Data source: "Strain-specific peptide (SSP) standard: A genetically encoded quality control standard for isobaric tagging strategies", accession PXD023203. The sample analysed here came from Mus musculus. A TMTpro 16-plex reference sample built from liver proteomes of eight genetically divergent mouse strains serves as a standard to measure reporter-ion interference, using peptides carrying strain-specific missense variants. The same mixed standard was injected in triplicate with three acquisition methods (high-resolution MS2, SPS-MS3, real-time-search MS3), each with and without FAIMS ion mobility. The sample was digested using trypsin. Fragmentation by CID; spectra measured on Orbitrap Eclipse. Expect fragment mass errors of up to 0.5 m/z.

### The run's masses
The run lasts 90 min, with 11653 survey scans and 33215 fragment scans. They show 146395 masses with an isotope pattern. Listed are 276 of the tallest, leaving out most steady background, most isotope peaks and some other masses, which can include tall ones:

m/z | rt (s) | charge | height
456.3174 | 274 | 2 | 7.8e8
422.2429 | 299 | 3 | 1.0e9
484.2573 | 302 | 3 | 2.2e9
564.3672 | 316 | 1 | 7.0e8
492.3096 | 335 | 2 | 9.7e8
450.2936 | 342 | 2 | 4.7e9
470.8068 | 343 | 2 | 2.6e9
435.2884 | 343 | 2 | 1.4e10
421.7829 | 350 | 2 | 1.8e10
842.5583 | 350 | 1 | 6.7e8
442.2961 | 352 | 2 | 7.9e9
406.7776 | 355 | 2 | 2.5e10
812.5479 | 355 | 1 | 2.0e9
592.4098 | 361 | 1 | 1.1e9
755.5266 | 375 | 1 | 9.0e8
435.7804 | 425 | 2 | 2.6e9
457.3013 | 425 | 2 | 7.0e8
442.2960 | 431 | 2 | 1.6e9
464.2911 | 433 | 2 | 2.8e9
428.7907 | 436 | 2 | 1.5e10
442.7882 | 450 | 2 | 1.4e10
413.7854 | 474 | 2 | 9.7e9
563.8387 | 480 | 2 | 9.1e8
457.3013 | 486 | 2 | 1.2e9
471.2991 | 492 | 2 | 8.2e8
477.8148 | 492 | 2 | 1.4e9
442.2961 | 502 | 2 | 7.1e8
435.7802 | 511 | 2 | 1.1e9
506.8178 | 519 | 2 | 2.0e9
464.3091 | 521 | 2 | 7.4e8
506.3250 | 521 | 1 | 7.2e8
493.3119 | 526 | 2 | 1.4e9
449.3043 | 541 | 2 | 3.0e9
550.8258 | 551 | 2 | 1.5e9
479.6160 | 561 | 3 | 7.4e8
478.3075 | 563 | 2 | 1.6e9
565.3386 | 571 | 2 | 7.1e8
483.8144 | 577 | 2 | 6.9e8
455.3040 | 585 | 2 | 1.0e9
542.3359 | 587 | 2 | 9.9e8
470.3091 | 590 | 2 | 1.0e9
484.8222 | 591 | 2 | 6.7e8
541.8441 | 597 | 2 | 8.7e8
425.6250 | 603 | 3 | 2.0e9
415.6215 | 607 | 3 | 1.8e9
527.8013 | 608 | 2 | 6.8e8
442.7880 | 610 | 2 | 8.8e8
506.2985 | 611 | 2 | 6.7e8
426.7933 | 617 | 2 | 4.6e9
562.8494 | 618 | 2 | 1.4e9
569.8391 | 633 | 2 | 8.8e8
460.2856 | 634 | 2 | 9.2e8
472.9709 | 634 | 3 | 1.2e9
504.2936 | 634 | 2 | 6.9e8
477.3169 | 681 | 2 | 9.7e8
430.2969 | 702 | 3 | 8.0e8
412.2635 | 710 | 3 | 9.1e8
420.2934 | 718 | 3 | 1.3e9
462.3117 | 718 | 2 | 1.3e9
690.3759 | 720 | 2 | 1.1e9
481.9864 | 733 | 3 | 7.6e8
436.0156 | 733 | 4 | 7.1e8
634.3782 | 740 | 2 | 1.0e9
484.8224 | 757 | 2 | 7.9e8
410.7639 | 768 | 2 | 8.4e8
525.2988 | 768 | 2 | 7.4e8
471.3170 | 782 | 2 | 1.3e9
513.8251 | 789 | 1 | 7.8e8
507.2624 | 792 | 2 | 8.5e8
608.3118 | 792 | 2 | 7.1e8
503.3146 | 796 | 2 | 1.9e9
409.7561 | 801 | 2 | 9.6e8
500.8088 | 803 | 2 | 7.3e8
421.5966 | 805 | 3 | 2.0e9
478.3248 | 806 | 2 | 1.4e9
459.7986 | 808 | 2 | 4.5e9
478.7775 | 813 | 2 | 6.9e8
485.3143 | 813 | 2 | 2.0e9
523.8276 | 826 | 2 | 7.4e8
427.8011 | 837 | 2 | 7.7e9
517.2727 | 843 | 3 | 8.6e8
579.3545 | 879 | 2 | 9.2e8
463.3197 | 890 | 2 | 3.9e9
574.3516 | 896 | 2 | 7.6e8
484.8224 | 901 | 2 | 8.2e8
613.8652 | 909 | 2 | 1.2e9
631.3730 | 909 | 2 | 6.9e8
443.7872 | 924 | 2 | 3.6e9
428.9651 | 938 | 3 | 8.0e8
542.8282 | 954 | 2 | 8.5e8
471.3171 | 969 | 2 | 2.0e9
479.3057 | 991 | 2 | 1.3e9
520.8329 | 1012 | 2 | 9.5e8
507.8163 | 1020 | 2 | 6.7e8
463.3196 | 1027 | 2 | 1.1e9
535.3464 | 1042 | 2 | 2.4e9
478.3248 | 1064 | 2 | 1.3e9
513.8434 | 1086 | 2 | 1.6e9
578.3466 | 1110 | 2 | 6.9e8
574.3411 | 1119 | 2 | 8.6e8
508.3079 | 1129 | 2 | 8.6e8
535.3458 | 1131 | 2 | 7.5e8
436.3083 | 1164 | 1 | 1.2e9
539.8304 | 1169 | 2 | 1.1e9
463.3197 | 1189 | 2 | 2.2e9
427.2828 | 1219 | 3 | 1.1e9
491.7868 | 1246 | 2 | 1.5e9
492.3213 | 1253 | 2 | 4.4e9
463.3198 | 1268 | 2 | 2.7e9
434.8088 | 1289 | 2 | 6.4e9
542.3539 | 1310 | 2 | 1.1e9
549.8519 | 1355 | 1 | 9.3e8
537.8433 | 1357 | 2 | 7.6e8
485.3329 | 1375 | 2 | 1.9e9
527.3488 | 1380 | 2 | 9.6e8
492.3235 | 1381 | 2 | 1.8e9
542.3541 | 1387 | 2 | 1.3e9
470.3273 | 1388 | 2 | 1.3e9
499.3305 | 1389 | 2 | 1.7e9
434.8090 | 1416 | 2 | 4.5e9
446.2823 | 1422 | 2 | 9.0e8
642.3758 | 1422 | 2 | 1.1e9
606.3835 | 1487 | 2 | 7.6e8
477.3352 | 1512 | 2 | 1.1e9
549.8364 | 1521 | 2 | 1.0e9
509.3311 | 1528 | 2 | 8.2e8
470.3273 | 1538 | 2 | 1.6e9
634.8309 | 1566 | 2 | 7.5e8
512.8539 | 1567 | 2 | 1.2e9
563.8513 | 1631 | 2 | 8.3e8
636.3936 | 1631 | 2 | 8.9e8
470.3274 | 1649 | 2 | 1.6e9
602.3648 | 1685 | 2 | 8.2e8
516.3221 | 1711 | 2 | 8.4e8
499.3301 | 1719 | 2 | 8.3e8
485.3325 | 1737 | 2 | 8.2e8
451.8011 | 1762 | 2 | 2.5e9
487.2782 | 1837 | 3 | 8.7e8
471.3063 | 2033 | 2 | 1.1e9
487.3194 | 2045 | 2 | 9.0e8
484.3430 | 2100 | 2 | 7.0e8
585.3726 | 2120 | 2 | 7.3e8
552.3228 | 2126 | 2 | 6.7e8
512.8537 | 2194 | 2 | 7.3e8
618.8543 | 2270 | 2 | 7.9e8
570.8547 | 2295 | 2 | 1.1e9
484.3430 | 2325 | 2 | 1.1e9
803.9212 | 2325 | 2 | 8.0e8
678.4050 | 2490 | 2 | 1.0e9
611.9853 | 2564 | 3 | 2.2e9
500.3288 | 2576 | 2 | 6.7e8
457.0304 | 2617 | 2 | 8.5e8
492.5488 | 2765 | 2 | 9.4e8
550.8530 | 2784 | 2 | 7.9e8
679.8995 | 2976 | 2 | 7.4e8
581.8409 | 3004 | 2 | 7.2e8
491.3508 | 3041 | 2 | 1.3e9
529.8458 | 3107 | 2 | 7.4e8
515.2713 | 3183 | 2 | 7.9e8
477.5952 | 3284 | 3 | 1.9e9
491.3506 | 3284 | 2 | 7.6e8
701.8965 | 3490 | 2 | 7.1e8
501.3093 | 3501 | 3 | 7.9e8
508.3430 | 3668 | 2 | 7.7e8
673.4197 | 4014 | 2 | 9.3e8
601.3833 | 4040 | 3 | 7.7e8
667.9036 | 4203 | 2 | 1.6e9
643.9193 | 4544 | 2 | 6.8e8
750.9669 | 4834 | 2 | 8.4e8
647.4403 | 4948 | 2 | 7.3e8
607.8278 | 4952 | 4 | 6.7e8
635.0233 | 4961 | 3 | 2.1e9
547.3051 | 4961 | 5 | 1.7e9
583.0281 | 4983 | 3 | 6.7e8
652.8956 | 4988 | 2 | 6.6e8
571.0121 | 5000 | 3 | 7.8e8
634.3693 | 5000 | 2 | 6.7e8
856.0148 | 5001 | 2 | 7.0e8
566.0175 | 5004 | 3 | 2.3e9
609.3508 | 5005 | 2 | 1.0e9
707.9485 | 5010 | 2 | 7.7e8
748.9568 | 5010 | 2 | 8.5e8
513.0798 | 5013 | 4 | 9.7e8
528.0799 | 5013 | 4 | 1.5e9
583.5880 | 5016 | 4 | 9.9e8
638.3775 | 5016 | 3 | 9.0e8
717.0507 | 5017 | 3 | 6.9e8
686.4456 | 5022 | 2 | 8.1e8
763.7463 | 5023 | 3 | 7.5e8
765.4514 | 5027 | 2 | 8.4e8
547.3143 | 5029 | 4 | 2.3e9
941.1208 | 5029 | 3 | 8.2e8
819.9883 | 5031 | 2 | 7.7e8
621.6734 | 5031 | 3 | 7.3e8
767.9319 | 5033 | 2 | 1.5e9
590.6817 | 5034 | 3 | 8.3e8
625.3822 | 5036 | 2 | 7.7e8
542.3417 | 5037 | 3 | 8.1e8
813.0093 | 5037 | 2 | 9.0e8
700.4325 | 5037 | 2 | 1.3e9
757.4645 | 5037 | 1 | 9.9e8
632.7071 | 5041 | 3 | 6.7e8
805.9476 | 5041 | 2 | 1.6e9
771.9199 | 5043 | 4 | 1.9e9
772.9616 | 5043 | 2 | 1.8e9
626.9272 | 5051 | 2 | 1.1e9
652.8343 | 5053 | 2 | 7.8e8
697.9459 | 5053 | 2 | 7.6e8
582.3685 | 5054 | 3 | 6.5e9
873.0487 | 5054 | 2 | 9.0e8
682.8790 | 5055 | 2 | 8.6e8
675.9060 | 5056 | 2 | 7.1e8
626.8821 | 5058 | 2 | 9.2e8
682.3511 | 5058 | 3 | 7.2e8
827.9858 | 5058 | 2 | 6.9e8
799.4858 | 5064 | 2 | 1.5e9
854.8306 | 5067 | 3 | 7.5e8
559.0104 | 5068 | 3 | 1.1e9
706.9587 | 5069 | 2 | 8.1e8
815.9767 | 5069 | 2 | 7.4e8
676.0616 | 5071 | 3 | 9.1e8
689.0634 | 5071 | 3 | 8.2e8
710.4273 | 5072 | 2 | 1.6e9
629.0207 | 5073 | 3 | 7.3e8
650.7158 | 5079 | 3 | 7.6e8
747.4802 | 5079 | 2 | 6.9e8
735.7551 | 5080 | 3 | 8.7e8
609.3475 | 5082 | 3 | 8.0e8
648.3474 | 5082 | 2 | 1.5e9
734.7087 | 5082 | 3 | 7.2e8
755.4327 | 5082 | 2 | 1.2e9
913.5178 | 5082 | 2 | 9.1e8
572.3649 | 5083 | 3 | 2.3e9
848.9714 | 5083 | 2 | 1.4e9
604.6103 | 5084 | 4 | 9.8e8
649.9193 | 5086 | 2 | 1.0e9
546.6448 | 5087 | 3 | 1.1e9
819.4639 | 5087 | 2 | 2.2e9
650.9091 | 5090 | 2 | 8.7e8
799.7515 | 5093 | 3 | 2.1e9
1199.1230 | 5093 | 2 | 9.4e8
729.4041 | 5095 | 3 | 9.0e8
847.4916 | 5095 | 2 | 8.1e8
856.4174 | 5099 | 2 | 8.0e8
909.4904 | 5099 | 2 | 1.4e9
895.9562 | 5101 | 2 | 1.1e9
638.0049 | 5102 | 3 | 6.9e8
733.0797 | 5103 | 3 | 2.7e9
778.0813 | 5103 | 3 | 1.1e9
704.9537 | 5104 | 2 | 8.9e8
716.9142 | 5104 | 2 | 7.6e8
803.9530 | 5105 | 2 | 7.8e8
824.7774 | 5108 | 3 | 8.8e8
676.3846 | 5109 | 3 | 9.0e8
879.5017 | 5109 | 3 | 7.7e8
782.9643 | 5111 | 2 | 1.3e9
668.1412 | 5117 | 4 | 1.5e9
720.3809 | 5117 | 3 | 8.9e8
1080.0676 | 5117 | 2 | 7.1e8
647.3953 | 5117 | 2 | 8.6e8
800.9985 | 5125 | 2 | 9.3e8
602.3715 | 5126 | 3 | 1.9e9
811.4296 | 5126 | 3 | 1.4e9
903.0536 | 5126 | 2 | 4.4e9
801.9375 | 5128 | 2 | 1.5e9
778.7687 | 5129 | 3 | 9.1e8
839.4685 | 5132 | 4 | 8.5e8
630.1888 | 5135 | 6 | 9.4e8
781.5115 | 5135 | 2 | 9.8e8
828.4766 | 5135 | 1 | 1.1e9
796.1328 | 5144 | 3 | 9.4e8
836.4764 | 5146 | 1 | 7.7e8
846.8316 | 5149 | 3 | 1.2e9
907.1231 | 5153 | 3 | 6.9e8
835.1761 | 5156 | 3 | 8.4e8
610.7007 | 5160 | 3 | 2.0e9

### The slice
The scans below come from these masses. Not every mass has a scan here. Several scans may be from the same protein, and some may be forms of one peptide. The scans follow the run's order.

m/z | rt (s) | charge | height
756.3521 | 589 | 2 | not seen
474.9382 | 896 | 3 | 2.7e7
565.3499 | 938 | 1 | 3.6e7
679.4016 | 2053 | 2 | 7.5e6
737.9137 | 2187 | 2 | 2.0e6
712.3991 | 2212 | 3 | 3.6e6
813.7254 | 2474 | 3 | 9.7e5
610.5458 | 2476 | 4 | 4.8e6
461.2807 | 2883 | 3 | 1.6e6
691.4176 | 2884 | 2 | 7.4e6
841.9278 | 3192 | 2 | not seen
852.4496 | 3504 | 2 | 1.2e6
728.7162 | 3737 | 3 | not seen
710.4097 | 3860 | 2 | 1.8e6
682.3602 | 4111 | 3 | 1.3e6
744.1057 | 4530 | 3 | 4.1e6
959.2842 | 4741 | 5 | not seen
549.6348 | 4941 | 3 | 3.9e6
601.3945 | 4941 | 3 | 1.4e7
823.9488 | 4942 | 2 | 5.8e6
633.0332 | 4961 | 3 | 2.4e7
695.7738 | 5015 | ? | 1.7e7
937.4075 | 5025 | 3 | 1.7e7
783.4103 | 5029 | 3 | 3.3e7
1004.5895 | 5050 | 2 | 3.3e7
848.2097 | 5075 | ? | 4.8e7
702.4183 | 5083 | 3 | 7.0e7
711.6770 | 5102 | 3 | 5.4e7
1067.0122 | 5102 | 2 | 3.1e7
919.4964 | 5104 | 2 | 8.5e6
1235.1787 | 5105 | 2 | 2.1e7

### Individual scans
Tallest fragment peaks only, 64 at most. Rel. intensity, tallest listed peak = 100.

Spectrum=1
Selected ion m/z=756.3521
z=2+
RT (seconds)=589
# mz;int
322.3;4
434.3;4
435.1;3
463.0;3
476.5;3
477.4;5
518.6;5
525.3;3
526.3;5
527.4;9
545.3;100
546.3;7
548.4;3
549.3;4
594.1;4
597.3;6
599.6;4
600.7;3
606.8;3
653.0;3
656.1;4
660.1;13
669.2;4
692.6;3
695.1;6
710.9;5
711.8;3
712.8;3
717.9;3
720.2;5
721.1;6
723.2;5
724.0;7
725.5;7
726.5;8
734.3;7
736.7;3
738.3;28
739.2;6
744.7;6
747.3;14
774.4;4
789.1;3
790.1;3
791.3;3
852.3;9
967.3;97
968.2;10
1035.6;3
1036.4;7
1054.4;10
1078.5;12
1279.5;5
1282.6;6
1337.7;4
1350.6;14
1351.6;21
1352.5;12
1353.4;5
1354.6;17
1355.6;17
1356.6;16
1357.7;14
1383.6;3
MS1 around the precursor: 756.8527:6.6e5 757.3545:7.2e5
Proposed peptide: (tmtpro)-EC(cam)EEDSPVSR
Chance of being right: 99%
Other candidates: nothing close
From: Kinesin family member 13B (Kif13b, A0A286YCV9)
Peaks accounted for:
545.3,y5
967.3,b5
747.3,p-H2O^2
660.1,y6
1078.5,y9
1054.4,b6
968.2,b5 iso1
852.3,b4
1036.4,b6-H2O
546.3,y5 iso1
723.2,b3
434.3,b1
594.1,b2

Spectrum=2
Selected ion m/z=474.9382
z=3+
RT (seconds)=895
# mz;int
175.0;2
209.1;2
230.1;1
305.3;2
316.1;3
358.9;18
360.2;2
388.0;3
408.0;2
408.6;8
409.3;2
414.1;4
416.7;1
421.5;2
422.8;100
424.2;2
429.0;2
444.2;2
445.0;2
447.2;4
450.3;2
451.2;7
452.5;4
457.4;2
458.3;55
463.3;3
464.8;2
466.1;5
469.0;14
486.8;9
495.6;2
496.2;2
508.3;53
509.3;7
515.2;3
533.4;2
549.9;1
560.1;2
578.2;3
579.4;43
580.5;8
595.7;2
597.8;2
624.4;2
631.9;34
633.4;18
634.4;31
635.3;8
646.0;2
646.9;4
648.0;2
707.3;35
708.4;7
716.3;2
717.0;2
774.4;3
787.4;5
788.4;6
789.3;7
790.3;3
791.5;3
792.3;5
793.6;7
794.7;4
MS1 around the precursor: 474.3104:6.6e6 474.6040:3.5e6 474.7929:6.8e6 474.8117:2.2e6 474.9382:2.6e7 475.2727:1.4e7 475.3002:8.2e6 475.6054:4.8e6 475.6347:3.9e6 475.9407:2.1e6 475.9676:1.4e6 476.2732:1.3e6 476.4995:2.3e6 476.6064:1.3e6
Proposed peptide: (tmtpro)-AAMEHAGK(tmtpro)
Chance of being right: 99%
Other candidates: nothing close
From: Glycerate kinase (Glyctk, Q8QZY2)
Peaks accounted for:
422.8,b5^2
458.3,b6^2
508.3,y2
579.4,y3
707.3,b4
358.9,y4^2
469.0,p-H2O^3
486.8,b7^2
580.5,y3 iso1
708.4,b4 iso1
451.2,y1
509.3,y2 iso1
447.2,b2
578.2,b3

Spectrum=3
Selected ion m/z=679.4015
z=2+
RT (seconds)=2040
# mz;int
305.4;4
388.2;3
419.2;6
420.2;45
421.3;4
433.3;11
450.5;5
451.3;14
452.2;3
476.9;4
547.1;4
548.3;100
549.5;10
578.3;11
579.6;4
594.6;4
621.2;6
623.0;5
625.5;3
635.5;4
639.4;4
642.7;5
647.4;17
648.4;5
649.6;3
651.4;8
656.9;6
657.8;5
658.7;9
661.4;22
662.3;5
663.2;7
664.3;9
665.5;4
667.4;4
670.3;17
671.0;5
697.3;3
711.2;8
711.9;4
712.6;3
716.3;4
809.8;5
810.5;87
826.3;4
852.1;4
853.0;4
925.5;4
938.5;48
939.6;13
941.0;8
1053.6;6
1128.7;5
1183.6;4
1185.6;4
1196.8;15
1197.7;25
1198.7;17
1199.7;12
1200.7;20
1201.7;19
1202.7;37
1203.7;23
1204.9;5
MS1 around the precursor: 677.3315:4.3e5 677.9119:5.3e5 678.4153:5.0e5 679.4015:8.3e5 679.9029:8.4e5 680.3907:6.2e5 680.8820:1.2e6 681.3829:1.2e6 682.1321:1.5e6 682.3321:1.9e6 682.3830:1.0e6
Proposed peptide: (tmtpro)-AGVYDPK(tmtpro)
Chance of being right: 20%
Other candidates: (tmtpro)-AGVYPDK(tmtpro), 15%; another sequence or form, 65%
Peaks accounted for (best match):
548.3,y2
810.5,b5
670.3,p-H2O^2
451.3,y1
433.3,b2
549.5,y2 iso1
667.4,a4
925.5,y5
452.2,y1 iso1

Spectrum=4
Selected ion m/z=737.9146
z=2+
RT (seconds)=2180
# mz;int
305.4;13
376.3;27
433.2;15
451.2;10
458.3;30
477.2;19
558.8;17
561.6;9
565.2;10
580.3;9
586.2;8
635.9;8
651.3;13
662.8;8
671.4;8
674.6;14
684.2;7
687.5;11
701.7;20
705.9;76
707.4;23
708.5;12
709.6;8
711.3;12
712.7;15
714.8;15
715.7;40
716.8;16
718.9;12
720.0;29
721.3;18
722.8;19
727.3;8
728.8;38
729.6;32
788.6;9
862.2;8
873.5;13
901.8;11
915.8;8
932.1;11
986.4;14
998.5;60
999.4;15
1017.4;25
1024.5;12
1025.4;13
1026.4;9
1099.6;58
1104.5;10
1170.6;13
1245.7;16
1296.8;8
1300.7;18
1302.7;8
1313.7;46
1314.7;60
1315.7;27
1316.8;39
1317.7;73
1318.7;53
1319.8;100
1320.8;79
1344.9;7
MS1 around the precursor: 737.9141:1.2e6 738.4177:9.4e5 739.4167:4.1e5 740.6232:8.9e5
Proposed peptide: (tmtpro)-ATPLNSESPVR
Chance of being right: 99%
Other candidates: nothing close
From: C2 domain-containing protein 2 (C2cd2, E9Q3C1)
Peaks accounted for:
998.5,y9
1099.6,y10
728.8,p-H2O^2
458.3,y4
376.3,b1
1017.4,b7
477.2,b2
1300.7,b10
999.4,y9 iso1
687.5,b4
451.2,y8^2
1104.5,b8

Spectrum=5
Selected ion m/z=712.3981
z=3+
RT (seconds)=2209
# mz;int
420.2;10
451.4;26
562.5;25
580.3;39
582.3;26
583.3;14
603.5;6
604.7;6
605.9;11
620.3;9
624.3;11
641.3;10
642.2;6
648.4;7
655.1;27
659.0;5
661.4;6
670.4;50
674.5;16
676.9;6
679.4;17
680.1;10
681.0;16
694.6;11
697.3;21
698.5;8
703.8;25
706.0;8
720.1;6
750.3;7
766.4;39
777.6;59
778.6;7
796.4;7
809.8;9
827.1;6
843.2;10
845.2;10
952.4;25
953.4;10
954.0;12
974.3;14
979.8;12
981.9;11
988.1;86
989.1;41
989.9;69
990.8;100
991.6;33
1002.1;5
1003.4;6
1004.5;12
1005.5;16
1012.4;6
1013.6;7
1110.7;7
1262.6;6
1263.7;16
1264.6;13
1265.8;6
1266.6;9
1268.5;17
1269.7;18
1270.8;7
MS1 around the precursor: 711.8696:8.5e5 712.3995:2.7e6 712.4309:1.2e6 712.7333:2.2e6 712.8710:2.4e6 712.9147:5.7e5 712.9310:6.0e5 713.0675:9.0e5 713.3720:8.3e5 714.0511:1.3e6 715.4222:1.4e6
Proposed peptide: (tmtpro)-K(tmtpro)EQESEVDMK(tmtpro)
Chance of being right: 99%
Other candidates: nothing close
From: NADH dehydrogenase [ubiquinone] iron-sulfur protein 8, mitochondrial (Ndufs8, Q8K3J1)
Peaks accounted for:
777.6,b8^2
670.4,b6^2
582.3,y2
451.4,y1
562.5,b4^2 or y7-H2O^2
697.3,y3
1269.7,y8
679.4,y3-H2O
605.9,b5^2
843.2,b9^2
1270.8,y8 iso1
796.4,y4
661.4,b6-H2O^2
720.1,b7^2
1012.4,y6

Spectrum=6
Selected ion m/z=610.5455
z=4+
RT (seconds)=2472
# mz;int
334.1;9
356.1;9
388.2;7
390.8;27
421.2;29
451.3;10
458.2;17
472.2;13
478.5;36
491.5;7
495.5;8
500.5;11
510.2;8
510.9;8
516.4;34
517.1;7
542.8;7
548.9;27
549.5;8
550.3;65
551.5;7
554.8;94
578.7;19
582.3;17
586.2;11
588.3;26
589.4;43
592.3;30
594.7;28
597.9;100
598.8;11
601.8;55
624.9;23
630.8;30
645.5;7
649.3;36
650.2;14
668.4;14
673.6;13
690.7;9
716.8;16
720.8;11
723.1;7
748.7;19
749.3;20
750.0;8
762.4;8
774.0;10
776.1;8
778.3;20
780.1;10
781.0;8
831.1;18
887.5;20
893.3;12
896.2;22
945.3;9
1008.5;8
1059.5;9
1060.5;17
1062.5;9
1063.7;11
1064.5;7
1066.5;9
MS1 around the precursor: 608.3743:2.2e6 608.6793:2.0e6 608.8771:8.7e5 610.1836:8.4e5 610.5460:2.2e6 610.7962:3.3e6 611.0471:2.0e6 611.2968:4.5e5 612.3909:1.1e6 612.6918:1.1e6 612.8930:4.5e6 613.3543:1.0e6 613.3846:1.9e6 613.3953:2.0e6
Proposed peptide: (ac)-AHYHDNYGK(tmtpro)NDEVEFVR
Chance of being right: 99%
Other candidates: nothing close
From: Uricase (Uox, P25688)
Peaks accounted for:
597.9,b12^3
554.8,b11^3
550.3,y4
649.3,y5
478.5,b9^3
516.4,b10^3
630.8,b13^3 or y13^3
421.2,y3
390.8,b6^2
896.2,b12^2
778.3,y6
716.8,b9^2
650.2,y5 iso1
893.3,y7
500.5,b8^2
720.8,y9^2
774.0,b10^2
945.3,b13^2 or y13^2
776.1,y16^3
551.5,y4 iso1

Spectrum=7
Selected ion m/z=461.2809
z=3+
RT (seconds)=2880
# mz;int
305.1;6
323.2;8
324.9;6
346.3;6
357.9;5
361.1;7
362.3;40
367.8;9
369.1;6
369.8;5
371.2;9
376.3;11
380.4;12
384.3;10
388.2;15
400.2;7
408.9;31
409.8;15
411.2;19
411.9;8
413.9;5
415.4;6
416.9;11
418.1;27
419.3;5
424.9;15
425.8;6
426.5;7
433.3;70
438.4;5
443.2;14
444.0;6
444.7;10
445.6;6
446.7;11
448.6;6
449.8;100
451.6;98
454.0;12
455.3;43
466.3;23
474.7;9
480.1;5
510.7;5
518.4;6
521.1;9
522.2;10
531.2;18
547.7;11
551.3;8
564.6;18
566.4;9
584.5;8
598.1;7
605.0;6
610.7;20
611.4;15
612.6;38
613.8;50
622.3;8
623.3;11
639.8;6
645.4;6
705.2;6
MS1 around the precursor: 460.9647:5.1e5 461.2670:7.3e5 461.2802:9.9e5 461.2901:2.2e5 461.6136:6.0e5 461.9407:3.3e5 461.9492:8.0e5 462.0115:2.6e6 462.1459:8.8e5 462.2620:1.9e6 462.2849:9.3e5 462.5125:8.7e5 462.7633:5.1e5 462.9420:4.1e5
Proposed peptide: (tmtpro)-LLNNGDK(tmtpro)
Chance of being right: 99%
Other candidates: nothing close
From: NADH dehydrogenase [ubiquinone] iron-sulfur protein 8, mitochondrial (Ndufs8, Q8K3J1)
Peaks accounted for:
433.3,y1-H2O
455.3,p-H2O^3
408.9,b5^2
418.1,b1
466.3,b6^2
531.2,b2
380.4,b4^2
623.3,y3
566.4,y2
645.4,b3
419.3,b1 iso1

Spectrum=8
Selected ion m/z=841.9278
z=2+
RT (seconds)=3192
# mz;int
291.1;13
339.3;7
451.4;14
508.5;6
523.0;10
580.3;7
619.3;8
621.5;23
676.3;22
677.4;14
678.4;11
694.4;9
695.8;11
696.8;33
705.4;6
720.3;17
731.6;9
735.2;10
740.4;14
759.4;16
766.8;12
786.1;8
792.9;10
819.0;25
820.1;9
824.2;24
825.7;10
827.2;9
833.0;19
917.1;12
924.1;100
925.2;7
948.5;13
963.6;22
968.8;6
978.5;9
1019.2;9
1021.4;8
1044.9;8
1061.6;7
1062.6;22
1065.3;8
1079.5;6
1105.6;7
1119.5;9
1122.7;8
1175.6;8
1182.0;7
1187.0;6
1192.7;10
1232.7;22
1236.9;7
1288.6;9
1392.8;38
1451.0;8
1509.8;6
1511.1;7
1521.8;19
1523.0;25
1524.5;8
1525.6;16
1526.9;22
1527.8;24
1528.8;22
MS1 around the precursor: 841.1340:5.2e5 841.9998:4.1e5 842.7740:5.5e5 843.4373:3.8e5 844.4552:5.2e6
Proposed peptide: (tmtpro)-ISLSNESSNGVSAN
Chance of being right: 85%
Other candidates: another sequence or form, 15%
From: Glycogen phosphorylase, liver form (Pygl, Q9ET01)
Peaks accounted for:
1392.8,b11
833.0,p-H2O^2
291.1,y3
948.5,b6
735.2,y8
978.5,y10
1065.3,y11
1122.7,b8
1236.9,b9
1105.6,b8-NH3
705.4,b4

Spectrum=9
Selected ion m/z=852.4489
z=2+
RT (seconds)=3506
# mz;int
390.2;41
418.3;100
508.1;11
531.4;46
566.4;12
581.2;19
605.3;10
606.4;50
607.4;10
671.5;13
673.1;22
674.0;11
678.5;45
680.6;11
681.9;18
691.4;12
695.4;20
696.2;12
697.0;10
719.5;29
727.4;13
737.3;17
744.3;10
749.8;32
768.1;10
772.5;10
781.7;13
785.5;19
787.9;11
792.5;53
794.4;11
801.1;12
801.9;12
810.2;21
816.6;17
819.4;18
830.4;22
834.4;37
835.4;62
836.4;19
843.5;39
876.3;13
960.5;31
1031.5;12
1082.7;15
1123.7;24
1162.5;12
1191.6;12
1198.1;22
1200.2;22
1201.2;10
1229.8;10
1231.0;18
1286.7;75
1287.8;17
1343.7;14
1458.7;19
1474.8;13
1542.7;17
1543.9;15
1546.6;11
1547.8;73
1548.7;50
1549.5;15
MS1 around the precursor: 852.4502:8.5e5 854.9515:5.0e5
Proposed peptide: (tmtpro)-IYYGTEAQIGER
Chance of being right: 99%
Other candidates: nothing close
From: Protein-glutamine gamma-glutamyltransferase K (Tgm1, Q9JLF6)
Peaks accounted for:
418.3,b1
1286.7,y11
390.2,a1
843.5,p-H2O^2
960.5,y9
1123.7,y10
581.2,b2
1287.8,y11 iso1
1343.7,b9
1031.5,b6
744.3,b3

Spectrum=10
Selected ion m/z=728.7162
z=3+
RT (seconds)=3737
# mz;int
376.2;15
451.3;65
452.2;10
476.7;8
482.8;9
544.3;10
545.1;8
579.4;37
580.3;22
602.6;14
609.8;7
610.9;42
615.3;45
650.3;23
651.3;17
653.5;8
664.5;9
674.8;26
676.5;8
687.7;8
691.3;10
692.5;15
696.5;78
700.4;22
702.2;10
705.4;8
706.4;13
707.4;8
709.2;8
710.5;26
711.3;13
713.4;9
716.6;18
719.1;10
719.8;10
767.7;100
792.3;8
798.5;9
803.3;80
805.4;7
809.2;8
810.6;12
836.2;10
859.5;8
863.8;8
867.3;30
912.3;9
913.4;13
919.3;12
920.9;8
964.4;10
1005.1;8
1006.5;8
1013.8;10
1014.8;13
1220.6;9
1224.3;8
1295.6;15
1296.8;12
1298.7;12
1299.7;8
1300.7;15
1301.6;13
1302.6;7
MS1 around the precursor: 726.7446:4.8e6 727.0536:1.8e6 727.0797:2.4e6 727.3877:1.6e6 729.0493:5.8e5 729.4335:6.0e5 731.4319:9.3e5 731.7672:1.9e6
Proposed peptide: (tmtpro)-QVGQEN(deam)QMQWAQK(tmtpro)
Chance of being right: 65%
Other candidates: (tmtpro)-QVGQENQ(deam)MQWAQK(tmtpro), 15%; (tmtpro)-Q(deam)VGQENQMQWAQK(tmtpro), 10%; (tmtpro)-QVGQ(deam)ENQMQWAQK(tmtpro), 5%
From: Maleylacetoacetate isomerase (Gstz1, Q9WVL0)
Peaks accounted for (best match):
767.7,b10^2
803.3,b11^2
451.3,y1
610.9,b8^2
579.4,y2
867.3,b12^2
674.8,b9^2
650.3,y3
700.4,b4-NH3
452.2,y1 iso1
964.4,y5
1220.6,b8
482.8,y5^2
798.5,y10^2

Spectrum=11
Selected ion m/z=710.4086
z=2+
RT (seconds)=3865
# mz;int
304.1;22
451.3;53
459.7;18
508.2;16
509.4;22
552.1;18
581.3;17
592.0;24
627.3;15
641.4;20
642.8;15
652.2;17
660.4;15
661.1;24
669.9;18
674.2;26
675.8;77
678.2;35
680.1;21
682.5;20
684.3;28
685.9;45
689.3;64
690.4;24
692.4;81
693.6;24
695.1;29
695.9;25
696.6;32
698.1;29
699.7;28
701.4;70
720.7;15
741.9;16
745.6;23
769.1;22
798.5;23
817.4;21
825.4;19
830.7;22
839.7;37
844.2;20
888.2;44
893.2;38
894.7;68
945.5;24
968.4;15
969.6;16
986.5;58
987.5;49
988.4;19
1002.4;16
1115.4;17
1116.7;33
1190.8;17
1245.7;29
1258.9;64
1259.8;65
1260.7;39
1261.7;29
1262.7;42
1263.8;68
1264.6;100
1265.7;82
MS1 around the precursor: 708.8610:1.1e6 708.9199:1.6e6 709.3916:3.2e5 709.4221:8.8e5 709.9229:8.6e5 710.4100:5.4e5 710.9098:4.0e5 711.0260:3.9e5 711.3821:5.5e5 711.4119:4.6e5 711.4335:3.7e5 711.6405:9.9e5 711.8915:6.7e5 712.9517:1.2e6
Proposed peptide: (tmtpro)-GLGSVVAVEER
Chance of being right: 45%
Other candidates: another sequence or form, 55%
From: Epididymis-specific alpha-mannosidase (Man2b2, O54782), if the peptide is right
Peaks accounted for:
701.4,p-H2O^2
888.2,y8
1116.7,b9
1245.7,b10
684.3,y6-H2O
945.5,y9
304.1,y2
817.4,b6
969.6,b8-H2O

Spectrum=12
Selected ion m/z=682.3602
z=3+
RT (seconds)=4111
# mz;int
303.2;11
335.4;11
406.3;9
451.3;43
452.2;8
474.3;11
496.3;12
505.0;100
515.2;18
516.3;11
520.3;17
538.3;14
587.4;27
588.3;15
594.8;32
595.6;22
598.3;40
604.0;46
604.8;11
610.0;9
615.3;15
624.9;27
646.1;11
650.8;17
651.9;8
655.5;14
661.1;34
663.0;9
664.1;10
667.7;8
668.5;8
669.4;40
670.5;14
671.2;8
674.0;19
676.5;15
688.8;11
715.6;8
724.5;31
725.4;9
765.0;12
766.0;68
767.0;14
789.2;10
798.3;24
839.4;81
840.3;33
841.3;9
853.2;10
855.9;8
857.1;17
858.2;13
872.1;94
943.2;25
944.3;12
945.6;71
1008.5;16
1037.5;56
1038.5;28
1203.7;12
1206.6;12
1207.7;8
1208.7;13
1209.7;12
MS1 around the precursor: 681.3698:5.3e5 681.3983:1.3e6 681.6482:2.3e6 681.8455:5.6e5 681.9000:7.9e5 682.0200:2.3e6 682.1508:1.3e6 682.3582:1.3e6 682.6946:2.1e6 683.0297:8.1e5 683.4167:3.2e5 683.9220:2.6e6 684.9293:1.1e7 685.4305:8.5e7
Proposed peptide: (tmtpro)-C(cam)GPGYPTPLEAM(ox)K(tmtpro)
Chance of being right: 99%
Other candidates: nothing close
From: Selenium-binding protein 2 (Selenbp2, Q63836)
Peaks accounted for:
505.0,y6^2
839.4,b5
1037.5,b7
604.0,y8^2
451.3,y1
669.4,y3
598.3,y2
840.3,b5 iso1
724.5,b11^2
1038.5,b7 iso1
798.3,y4 or b12^2
1008.5,y6
615.3,b9-H2O^2
670.5,y3 iso1
1206.6,y8
688.8,b10^2
335.4,y3^2
1207.7,y8 iso1
452.2,y1 iso1
715.6,b11-H2O^2

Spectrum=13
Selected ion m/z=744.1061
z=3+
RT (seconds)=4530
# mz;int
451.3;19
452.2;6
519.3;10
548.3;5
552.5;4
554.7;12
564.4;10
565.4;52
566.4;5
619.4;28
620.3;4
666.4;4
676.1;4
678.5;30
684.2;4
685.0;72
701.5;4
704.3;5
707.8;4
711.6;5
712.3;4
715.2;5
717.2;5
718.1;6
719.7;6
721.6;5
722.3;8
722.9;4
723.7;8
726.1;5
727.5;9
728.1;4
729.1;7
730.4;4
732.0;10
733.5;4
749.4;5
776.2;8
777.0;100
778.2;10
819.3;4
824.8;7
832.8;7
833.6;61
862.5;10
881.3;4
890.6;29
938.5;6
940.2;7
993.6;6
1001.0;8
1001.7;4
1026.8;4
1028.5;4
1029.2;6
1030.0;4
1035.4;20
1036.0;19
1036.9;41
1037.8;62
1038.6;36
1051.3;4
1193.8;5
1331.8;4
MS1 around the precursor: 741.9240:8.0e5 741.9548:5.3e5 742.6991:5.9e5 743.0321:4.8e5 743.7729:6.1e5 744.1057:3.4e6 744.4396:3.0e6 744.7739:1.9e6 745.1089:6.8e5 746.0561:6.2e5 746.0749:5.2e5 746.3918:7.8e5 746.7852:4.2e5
Proposed peptide: (tmtpro)-GK(tmtpro)NEAEMLAINK(tmtpro)
Chance of being right: 99%
Other candidates: nothing close
From: Pyrethroid hydrolase Ces2e (Ces2e, Q8BK48)
Peaks accounted for:
777.0,b9^2
685.0,b7^2
833.6,b10^2
565.4,y2
678.5,y3
890.6,b3-H2O or b11^2
619.4,b6^2
451.3,y1
554.7,b5^2
519.3,b4^2
862.5,y5
452.2,y1 iso1
993.6,y6
566.4,y2 iso1
548.3,y2-NH3
1193.8,y8

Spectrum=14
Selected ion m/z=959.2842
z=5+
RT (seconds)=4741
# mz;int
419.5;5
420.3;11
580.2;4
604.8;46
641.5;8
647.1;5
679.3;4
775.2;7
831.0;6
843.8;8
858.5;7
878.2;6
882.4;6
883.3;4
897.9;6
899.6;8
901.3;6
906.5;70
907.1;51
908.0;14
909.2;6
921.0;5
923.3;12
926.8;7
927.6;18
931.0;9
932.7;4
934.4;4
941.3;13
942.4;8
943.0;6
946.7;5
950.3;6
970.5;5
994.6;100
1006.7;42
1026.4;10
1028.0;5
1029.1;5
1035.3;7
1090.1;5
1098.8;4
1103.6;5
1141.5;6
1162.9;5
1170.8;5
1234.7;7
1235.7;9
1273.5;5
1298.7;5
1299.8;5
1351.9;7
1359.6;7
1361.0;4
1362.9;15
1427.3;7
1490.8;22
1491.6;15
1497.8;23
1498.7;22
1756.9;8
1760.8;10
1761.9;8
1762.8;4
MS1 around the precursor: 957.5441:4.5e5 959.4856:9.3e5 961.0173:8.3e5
Proposed peptide: (tmtpro)-LSAGAAPSEESPERPVEPTEEQQQQPPTEDPQFLHQAK(tmtpro) as its M+1 isotope
Chance of being right: 75%
Other candidates: (tmtpro)-LSAGAAPSEESPERPVEPTEEQQQQPPTEDPQFLHQ(deam)AK(tmtpro), 5%; another sequence or form, 20%
From: Synapse-associated protein 1 (Syap1, Q9D5V6), if the peptide is right
Peaks accounted for (best match):
906.5,y13^2
1006.7,b17^2
1490.8,b25^2
927.6,y21^3
1362.9,b23^2
1760.8,b30^2
1235.7,y29^3
1234.7,b21^2
1298.7,b22^2
1098.8,y16^2

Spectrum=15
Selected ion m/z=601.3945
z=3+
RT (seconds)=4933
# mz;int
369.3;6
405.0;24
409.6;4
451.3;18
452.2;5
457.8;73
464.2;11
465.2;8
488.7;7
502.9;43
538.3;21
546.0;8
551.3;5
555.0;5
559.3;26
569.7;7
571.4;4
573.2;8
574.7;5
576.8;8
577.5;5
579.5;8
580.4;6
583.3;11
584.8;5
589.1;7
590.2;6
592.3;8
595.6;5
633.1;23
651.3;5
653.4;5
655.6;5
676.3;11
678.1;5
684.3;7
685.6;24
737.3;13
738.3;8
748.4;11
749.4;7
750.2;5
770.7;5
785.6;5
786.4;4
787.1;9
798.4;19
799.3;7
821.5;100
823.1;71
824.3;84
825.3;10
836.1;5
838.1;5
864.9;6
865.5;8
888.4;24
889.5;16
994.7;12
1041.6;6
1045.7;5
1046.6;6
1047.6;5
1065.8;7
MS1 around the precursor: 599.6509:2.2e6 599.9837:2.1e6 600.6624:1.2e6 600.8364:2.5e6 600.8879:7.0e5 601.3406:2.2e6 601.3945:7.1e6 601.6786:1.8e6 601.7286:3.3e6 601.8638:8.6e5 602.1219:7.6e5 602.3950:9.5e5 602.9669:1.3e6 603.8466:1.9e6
Proposed peptide: (tmtpro)-K(tmtpro)APVLFSK(tmtpro)
Chance of being right: 99%
Other candidates: nothing close
From: NAD(P) transhydrogenase, mitochondrial (Nnt, Q61941)
Peaks accounted for:
502.9,b4^2
559.3,b5^2
405.0,b2^2
685.6,y3
633.1,b6^2
538.3,y2
798.4,y4
451.3,y1
737.3,b1
994.7,y6
676.3,b7^2
799.3,y4 iso1
1065.8,y7
452.2,y1 iso1

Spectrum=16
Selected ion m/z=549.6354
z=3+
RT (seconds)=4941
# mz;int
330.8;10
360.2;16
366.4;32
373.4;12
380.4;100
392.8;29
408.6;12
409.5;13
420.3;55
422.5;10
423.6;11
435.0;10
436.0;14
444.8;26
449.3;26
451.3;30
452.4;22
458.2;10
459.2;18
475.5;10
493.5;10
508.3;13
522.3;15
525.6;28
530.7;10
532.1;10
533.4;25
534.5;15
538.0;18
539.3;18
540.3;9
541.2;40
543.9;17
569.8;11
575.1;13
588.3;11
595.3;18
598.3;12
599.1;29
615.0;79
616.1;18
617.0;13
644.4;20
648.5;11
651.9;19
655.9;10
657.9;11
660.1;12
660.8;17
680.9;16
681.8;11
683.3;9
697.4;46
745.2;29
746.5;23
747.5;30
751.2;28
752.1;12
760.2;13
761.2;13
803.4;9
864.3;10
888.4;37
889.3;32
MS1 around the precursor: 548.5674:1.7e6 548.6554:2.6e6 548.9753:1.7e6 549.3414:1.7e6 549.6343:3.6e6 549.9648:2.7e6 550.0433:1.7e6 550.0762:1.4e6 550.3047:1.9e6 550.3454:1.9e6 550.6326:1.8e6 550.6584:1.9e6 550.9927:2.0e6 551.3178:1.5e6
Proposed peptide: (tmtpro)-LQNVGADWVNAR
Chance of being right: 95%
Other candidates: nothing close
From: Starch-binding domain-containing protein 1 (Stbd1, Q8C7E7)
Peaks accounted for:
380.4,b4^2 or y6^2
888.4,y8
444.8,y8^2 or b6^2
644.4,b9^2
459.2,y4
543.9,p-H2O^3
360.2,y3

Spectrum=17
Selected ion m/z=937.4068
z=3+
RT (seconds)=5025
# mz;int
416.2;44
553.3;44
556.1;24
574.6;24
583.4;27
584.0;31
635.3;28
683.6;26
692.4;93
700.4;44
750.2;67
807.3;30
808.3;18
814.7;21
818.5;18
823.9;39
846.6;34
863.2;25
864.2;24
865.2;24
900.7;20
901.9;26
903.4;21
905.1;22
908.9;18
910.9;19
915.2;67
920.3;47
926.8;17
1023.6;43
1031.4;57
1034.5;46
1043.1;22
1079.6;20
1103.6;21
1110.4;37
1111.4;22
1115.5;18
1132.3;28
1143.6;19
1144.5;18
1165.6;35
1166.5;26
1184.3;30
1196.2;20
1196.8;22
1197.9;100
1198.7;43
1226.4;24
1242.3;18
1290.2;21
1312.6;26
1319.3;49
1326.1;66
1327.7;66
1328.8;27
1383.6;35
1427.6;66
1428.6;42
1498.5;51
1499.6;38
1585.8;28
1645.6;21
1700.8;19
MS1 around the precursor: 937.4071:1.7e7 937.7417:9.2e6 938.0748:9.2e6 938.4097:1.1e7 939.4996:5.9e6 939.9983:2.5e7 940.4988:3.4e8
Proposed peptide: (tmtpro)-NSEDGLNMFDGTDSC(cam)YFHSGPR
Chance of being right: 99%
Other candidates: nothing close
From: 1,4-alpha-glucan-branching enzyme (Gbe1, Q9D6Y9)
Peaks accounted for:
1197.9,b18^2
692.4,y12^2
750.2,y13^2 or b4
1427.6,b10
1031.4,y18^2
1498.5,y13
920.3,b6
1034.5,b7
416.2,y4
700.4,y6
553.3,y5
1023.6,y8
1428.6,b10 iso1
1499.6,y13 iso1
1110.4,y9
1165.6,b8
1383.6,y12
807.3,b5
1585.8,b12
635.3,b3
583.4,b8^2
1166.5,b8 iso1
1312.6,b9
863.2,y7
1111.4,y9 iso1
1196.8,y21^2
1645.6,y14
903.4,b6-NH3
1079.6,y19-H2O^2
1700.8,b13
808.3,b5 iso1

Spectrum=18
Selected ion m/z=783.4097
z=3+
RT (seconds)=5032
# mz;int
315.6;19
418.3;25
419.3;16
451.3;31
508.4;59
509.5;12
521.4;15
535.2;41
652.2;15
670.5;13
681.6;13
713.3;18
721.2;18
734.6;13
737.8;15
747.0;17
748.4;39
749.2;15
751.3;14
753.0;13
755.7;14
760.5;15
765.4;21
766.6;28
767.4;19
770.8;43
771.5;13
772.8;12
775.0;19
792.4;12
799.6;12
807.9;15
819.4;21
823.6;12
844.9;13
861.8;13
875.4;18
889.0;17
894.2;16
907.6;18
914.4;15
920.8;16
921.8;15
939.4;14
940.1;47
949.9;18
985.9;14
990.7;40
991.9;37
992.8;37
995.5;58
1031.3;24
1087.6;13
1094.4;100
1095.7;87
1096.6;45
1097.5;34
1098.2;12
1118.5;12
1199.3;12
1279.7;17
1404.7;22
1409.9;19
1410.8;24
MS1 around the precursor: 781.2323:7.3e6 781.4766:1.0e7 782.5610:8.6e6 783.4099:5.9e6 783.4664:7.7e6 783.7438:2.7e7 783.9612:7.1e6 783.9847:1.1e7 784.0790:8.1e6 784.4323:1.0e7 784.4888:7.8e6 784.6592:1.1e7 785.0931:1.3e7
Proposed peptide: (tmtpro)-VQVFEGAEDNLPDRDALR
Chance of being right: 90%
Other candidates: nothing close
From: Glycerate kinase (Glyctk, Q8QZY2)
Peaks accounted for:
995.5,b15^2
535.2,y9^2
1031.3,b16^2
721.2,y13^2
907.6,b5
1279.7,b9
760.5,b4-H2O
1087.6,b17^2

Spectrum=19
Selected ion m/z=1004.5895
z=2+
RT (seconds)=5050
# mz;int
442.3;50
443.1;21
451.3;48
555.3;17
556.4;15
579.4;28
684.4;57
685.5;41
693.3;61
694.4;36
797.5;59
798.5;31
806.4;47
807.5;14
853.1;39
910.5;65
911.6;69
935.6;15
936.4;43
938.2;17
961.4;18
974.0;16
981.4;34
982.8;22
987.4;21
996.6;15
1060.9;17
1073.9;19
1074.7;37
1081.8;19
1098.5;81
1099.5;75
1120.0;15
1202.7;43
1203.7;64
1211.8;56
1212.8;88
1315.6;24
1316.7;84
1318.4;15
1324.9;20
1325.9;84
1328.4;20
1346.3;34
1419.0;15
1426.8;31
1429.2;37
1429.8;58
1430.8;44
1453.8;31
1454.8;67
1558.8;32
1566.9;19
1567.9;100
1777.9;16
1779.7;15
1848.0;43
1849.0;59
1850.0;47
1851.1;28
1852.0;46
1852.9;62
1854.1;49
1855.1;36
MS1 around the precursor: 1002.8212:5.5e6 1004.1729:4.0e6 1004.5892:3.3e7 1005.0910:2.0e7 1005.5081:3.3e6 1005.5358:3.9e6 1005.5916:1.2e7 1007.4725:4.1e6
Proposed peptide: (tmtpro)-HLEIIYEINQK(tmtpro)
Chance of being right: 99%
Other candidates: nothing close
From: Glycogen phosphorylase, liver form (Pygl, Q9ET01)
Peaks accounted for:
1098.5,y6
910.5,b5
693.3,y3
797.5,b4
1429.8,b9
684.4,b3
1211.8,y7
442.3,b1
451.3,y1
806.4,y4
1430.8,b9 iso1
1202.7,b7
694.4,y3 iso1
1453.8,y9
798.5,b4 iso1
579.4,y2
1315.6,b8
1324.9,y8
1566.9,y10
555.3,b2
935.6,y5
996.6,p-NH3^2
807.5,y4 iso1

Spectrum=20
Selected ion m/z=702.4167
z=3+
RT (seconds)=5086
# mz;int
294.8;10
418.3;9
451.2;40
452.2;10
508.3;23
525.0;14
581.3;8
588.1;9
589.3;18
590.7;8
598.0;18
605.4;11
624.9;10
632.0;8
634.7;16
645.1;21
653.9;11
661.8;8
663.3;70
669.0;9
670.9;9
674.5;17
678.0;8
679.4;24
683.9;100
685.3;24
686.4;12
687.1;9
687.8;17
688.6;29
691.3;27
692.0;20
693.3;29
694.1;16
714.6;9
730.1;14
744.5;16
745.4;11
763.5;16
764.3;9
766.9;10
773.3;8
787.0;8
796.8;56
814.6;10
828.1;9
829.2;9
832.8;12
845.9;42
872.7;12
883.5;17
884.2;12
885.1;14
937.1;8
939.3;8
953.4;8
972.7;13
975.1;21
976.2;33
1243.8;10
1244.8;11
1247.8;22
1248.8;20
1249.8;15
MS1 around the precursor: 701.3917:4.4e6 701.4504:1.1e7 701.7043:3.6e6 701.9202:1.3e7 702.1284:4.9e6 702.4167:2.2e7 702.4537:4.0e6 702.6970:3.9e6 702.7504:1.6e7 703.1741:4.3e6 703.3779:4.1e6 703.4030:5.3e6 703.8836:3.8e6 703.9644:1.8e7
Proposed peptide: (tmtpro)-IQNIQFEAIVGHK(tmtpro)
Chance of being right: 90%
Other candidates: nothing close
From: Isoform 2 of 17-beta-hydroxysteroid dehydrogenase 13 (Hsd17b13, Q8VCR2-2)
Peaks accounted for:
451.2,y1
645.1,y3
589.3,b7^2
744.5,y4
525.0,b6^2
294.8,y2^2
624.9,b8^2
452.2,y1 iso1
588.1,y2
828.1,b12^2
418.3,b1
773.3,b4

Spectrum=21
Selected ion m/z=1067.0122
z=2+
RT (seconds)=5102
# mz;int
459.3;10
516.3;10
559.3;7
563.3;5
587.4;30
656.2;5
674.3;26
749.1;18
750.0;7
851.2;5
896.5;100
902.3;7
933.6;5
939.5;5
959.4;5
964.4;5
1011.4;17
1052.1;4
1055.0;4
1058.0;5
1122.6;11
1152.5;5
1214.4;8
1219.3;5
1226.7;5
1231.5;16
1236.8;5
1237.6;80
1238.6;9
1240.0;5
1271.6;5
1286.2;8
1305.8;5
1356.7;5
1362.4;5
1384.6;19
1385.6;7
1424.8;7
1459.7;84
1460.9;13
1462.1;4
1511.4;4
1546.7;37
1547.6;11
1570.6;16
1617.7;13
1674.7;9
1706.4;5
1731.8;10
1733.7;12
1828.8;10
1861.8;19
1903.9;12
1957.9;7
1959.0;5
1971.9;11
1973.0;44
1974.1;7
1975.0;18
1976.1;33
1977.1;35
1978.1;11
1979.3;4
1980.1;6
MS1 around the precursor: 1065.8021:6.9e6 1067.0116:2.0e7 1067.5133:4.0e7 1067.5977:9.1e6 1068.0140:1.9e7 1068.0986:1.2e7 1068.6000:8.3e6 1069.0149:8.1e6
Proposed peptide: (tmtpro)-PGGASPMGYDFWYQPR
Chance of being right: 99%
Other candidates: nothing close
From: Selenium-binding protein 2 (Selenbp2, Q63836)
Peaks accounted for:
896.5,y6
1459.7,y11
1237.6,b10
1546.7,y12
587.4,b4
674.3,b5
1861.8,b14
1384.6,b11
1011.4,y7
1570.6,b12
1231.5,y9
1617.7,y13
1460.9,y11 iso1
1733.7,b13
1547.6,y12 iso1
1122.6,b9
1731.8,y15
459.3,b2
516.3,b3
1674.7,y14
1238.6,b10 iso1
1214.4,y9-NH3
559.3,a4
1385.6,b11 iso1
563.3,y4
1356.7,a11
1058.0,p-H2O^2
656.2,b5-H2O
959.4,b8

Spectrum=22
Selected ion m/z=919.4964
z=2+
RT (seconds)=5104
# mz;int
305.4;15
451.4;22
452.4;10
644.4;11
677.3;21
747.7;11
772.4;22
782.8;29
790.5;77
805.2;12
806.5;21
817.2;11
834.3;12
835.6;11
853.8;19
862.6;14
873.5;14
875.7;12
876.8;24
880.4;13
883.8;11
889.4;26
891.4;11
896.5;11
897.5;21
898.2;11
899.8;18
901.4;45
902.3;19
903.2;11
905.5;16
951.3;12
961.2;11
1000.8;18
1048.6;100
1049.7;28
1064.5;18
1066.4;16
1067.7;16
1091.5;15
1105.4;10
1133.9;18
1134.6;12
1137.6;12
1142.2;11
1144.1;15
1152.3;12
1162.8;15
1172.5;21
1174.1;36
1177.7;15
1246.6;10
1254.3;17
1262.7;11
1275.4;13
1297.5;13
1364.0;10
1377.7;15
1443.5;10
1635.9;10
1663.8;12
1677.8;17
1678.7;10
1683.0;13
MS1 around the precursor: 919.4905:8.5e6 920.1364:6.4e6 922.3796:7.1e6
Proposed peptide: (tmtpro)-RDVDFEAIWGAVR
Chance of being right: 99%
Other candidates: nothing close
From: Uricase (Uox, P25688)
Peaks accounted for:
1048.6,y9
790.5,b4
901.4,y8
1049.7,y9 iso1
451.4,y8^2
772.4,y7 or b4-H2O
902.3,y8 iso1
1066.4,b6
1377.7,y12
1663.8,b12
1137.6,b7
1262.7,y11

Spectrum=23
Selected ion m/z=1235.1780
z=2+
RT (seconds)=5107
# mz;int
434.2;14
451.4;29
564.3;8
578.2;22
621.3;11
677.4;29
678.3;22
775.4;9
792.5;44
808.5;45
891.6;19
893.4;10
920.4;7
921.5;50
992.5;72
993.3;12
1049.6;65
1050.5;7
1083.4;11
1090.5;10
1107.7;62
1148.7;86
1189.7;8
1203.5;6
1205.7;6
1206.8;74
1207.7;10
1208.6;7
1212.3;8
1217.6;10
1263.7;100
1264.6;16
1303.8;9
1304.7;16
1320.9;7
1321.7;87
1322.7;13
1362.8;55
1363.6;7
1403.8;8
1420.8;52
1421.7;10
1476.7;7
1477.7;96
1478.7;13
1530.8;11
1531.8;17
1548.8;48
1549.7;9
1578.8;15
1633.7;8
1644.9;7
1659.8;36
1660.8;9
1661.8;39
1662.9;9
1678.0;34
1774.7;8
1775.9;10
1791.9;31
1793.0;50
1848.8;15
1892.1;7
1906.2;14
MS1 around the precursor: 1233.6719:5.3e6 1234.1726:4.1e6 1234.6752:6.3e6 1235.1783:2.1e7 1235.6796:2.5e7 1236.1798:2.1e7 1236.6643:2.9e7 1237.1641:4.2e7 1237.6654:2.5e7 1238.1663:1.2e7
Proposed peptide: (tmtpro)-EGSVMLQVDVDTVNGGLK(tmtpro)
Chance of being right: 99%
Other candidates: nothing close
From: Selenium-binding protein 2 (Selenbp2, Q63836)
Peaks accounted for:
1263.7,b9
1477.7,b11
1321.7,y10
1148.7,b8
1206.8,y9
992.5,y7
1049.6,b7
1107.7,y8
1362.8,b10
1420.8,y11
921.5,b6
1793.0,y14
1548.8,y12
808.5,b5
792.5,y5
1661.8,y13
1659.8,b13-H2O
1791.9,b14
677.4,b4
451.4,y1
578.2,b3
891.6,y6
1531.8,y12-NH3
1264.6,b9 iso1
1304.7,y10-NH3
1848.8,b15
1578.8,b12
434.2,b1
1478.7,b11 iso1
1322.7,y10 iso1
1530.8,y12-H2O
621.3,y3
1207.7,y9 iso1
1421.7,y11 iso1
893.4,a6
775.4,y5-NH3 or y12^2
1662.9,y13 iso1
1303.8,y10-H2O
1549.7,y12 iso1
564.3,y2
1189.7,y9-NH3
1403.8,y11-NH3
1050.5,b7 iso1
1644.9,y13-NH3
1892.1,y15

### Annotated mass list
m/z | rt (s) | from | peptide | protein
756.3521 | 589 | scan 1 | (tmtpro)-EC(cam)EEDSPVSR | Kif13b
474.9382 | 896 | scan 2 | (tmtpro)-AAMEHAGK(tmtpro) | Glyctk
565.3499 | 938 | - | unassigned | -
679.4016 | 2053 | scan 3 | (tmtpro)-AGVYDPK(tmtpro) (only a guess) | -
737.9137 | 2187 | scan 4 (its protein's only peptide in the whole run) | (tmtpro)-ATPLNSESPVR | C2cd2 (rests on one peptide)
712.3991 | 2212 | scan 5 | (tmtpro)-K(tmtpro)EQESEVDMK(tmtpro) | Ndufs8
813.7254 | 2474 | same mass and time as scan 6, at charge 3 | (ac)-AHYHDNYGK(tmtpro)NDEVEFVR | Uox
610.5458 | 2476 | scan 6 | (ac)-AHYHDNYGK(tmtpro)NDEVEFVR | Uox
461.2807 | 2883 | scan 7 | (tmtpro)-LLNNGDK(tmtpro) | Ndufs8
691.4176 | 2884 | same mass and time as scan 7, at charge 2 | (tmtpro)-LLNNGDK(tmtpro) | Ndufs8
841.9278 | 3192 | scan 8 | (tmtpro)-ISLSNESSNGVSAN | Pygl
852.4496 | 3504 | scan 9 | (tmtpro)-IYYGTEAQIGER | Tgm1
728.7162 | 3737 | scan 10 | (tmtpro)-QVGQEN(deam)QMQWAQK(tmtpro) (site uncertain) | Gstz1
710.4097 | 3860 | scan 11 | (tmtpro)-GLGSVVAVEER (only a guess) | Man2b2, if the peptide is right
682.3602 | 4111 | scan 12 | (tmtpro)-C(cam)GPGYPTPLEAM(ox)K(tmtpro) | Selenbp2
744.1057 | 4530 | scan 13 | (tmtpro)-GK(tmtpro)NEAEMLAINK(tmtpro) | Ces2e
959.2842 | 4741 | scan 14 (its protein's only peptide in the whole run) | (tmtpro)-LSAGAAPSEESPERPVEPTEEQQQQPPTEDPQFLHQAK(tmtpro) as its M+1 isotope (uncertain) | Syap1, if the peptide is right (rests on one peptide)
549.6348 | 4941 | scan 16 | (tmtpro)-LQNVGADWVNAR | Stbd1
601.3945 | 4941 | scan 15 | (tmtpro)-K(tmtpro)APVLFSK(tmtpro) | Nnt
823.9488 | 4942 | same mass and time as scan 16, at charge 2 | (tmtpro)-LQNVGADWVNAR | Stbd1
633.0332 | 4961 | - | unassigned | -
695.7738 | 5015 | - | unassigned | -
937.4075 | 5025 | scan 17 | (tmtpro)-NSEDGLNMFDGTDSC(cam)YFHSGPR | Gbe1
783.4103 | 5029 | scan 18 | (tmtpro)-VQVFEGAEDNLPDRDALR | Glyctk
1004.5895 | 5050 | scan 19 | (tmtpro)-HLEIIYEINQK(tmtpro) | Pygl
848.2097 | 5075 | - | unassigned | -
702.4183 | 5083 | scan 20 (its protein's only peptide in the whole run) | (tmtpro)-IQNIQFEAIVGHK(tmtpro) | Hsd17b13 (rests on one peptide)
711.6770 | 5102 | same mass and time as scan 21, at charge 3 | (tmtpro)-PGGASPMGYDFWYQPR | Selenbp2
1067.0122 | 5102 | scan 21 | (tmtpro)-PGGASPMGYDFWYQPR | Selenbp2
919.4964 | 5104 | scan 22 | (tmtpro)-RDVDFEAIWGAVR | Uox
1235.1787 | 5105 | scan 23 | (tmtpro)-EGSVMLQVDVDTVNGGLK(tmtpro) | Selenbp2

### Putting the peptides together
- Scans 2 and 18: 2 peptides of Glycerate kinase (Glyctk, Q8QZY2). These scans cover residues 118-125 and 136-153 of its 523 residues.
- Scans 5 and 7: 2 peptides of NADH dehydrogenase [ubiquinone] iron-sulfur protein 8, mitochondrial (Ndufs8, Q8K3J1). These scans cover residues 42-51 and 190-196 of its 212 residues.
- Scans 6 and 22: 2 peptides of Uricase (Uox, P25688). These scans cover residues 2-18 and 202-214 of its 303 residues.
- Scans 8 and 19: 2 peptides of Glycogen phosphorylase, liver form (Pygl, Q9ET01). These scans cover residues 400-410 and 835-848 of its 850 residues.
- Scans 12, 21 and 23: 3 peptides of Selenium-binding protein 2 (Selenbp2, Q63836). These scans cover residues 8-20, 180-195 and 420-437 of its 472 residues.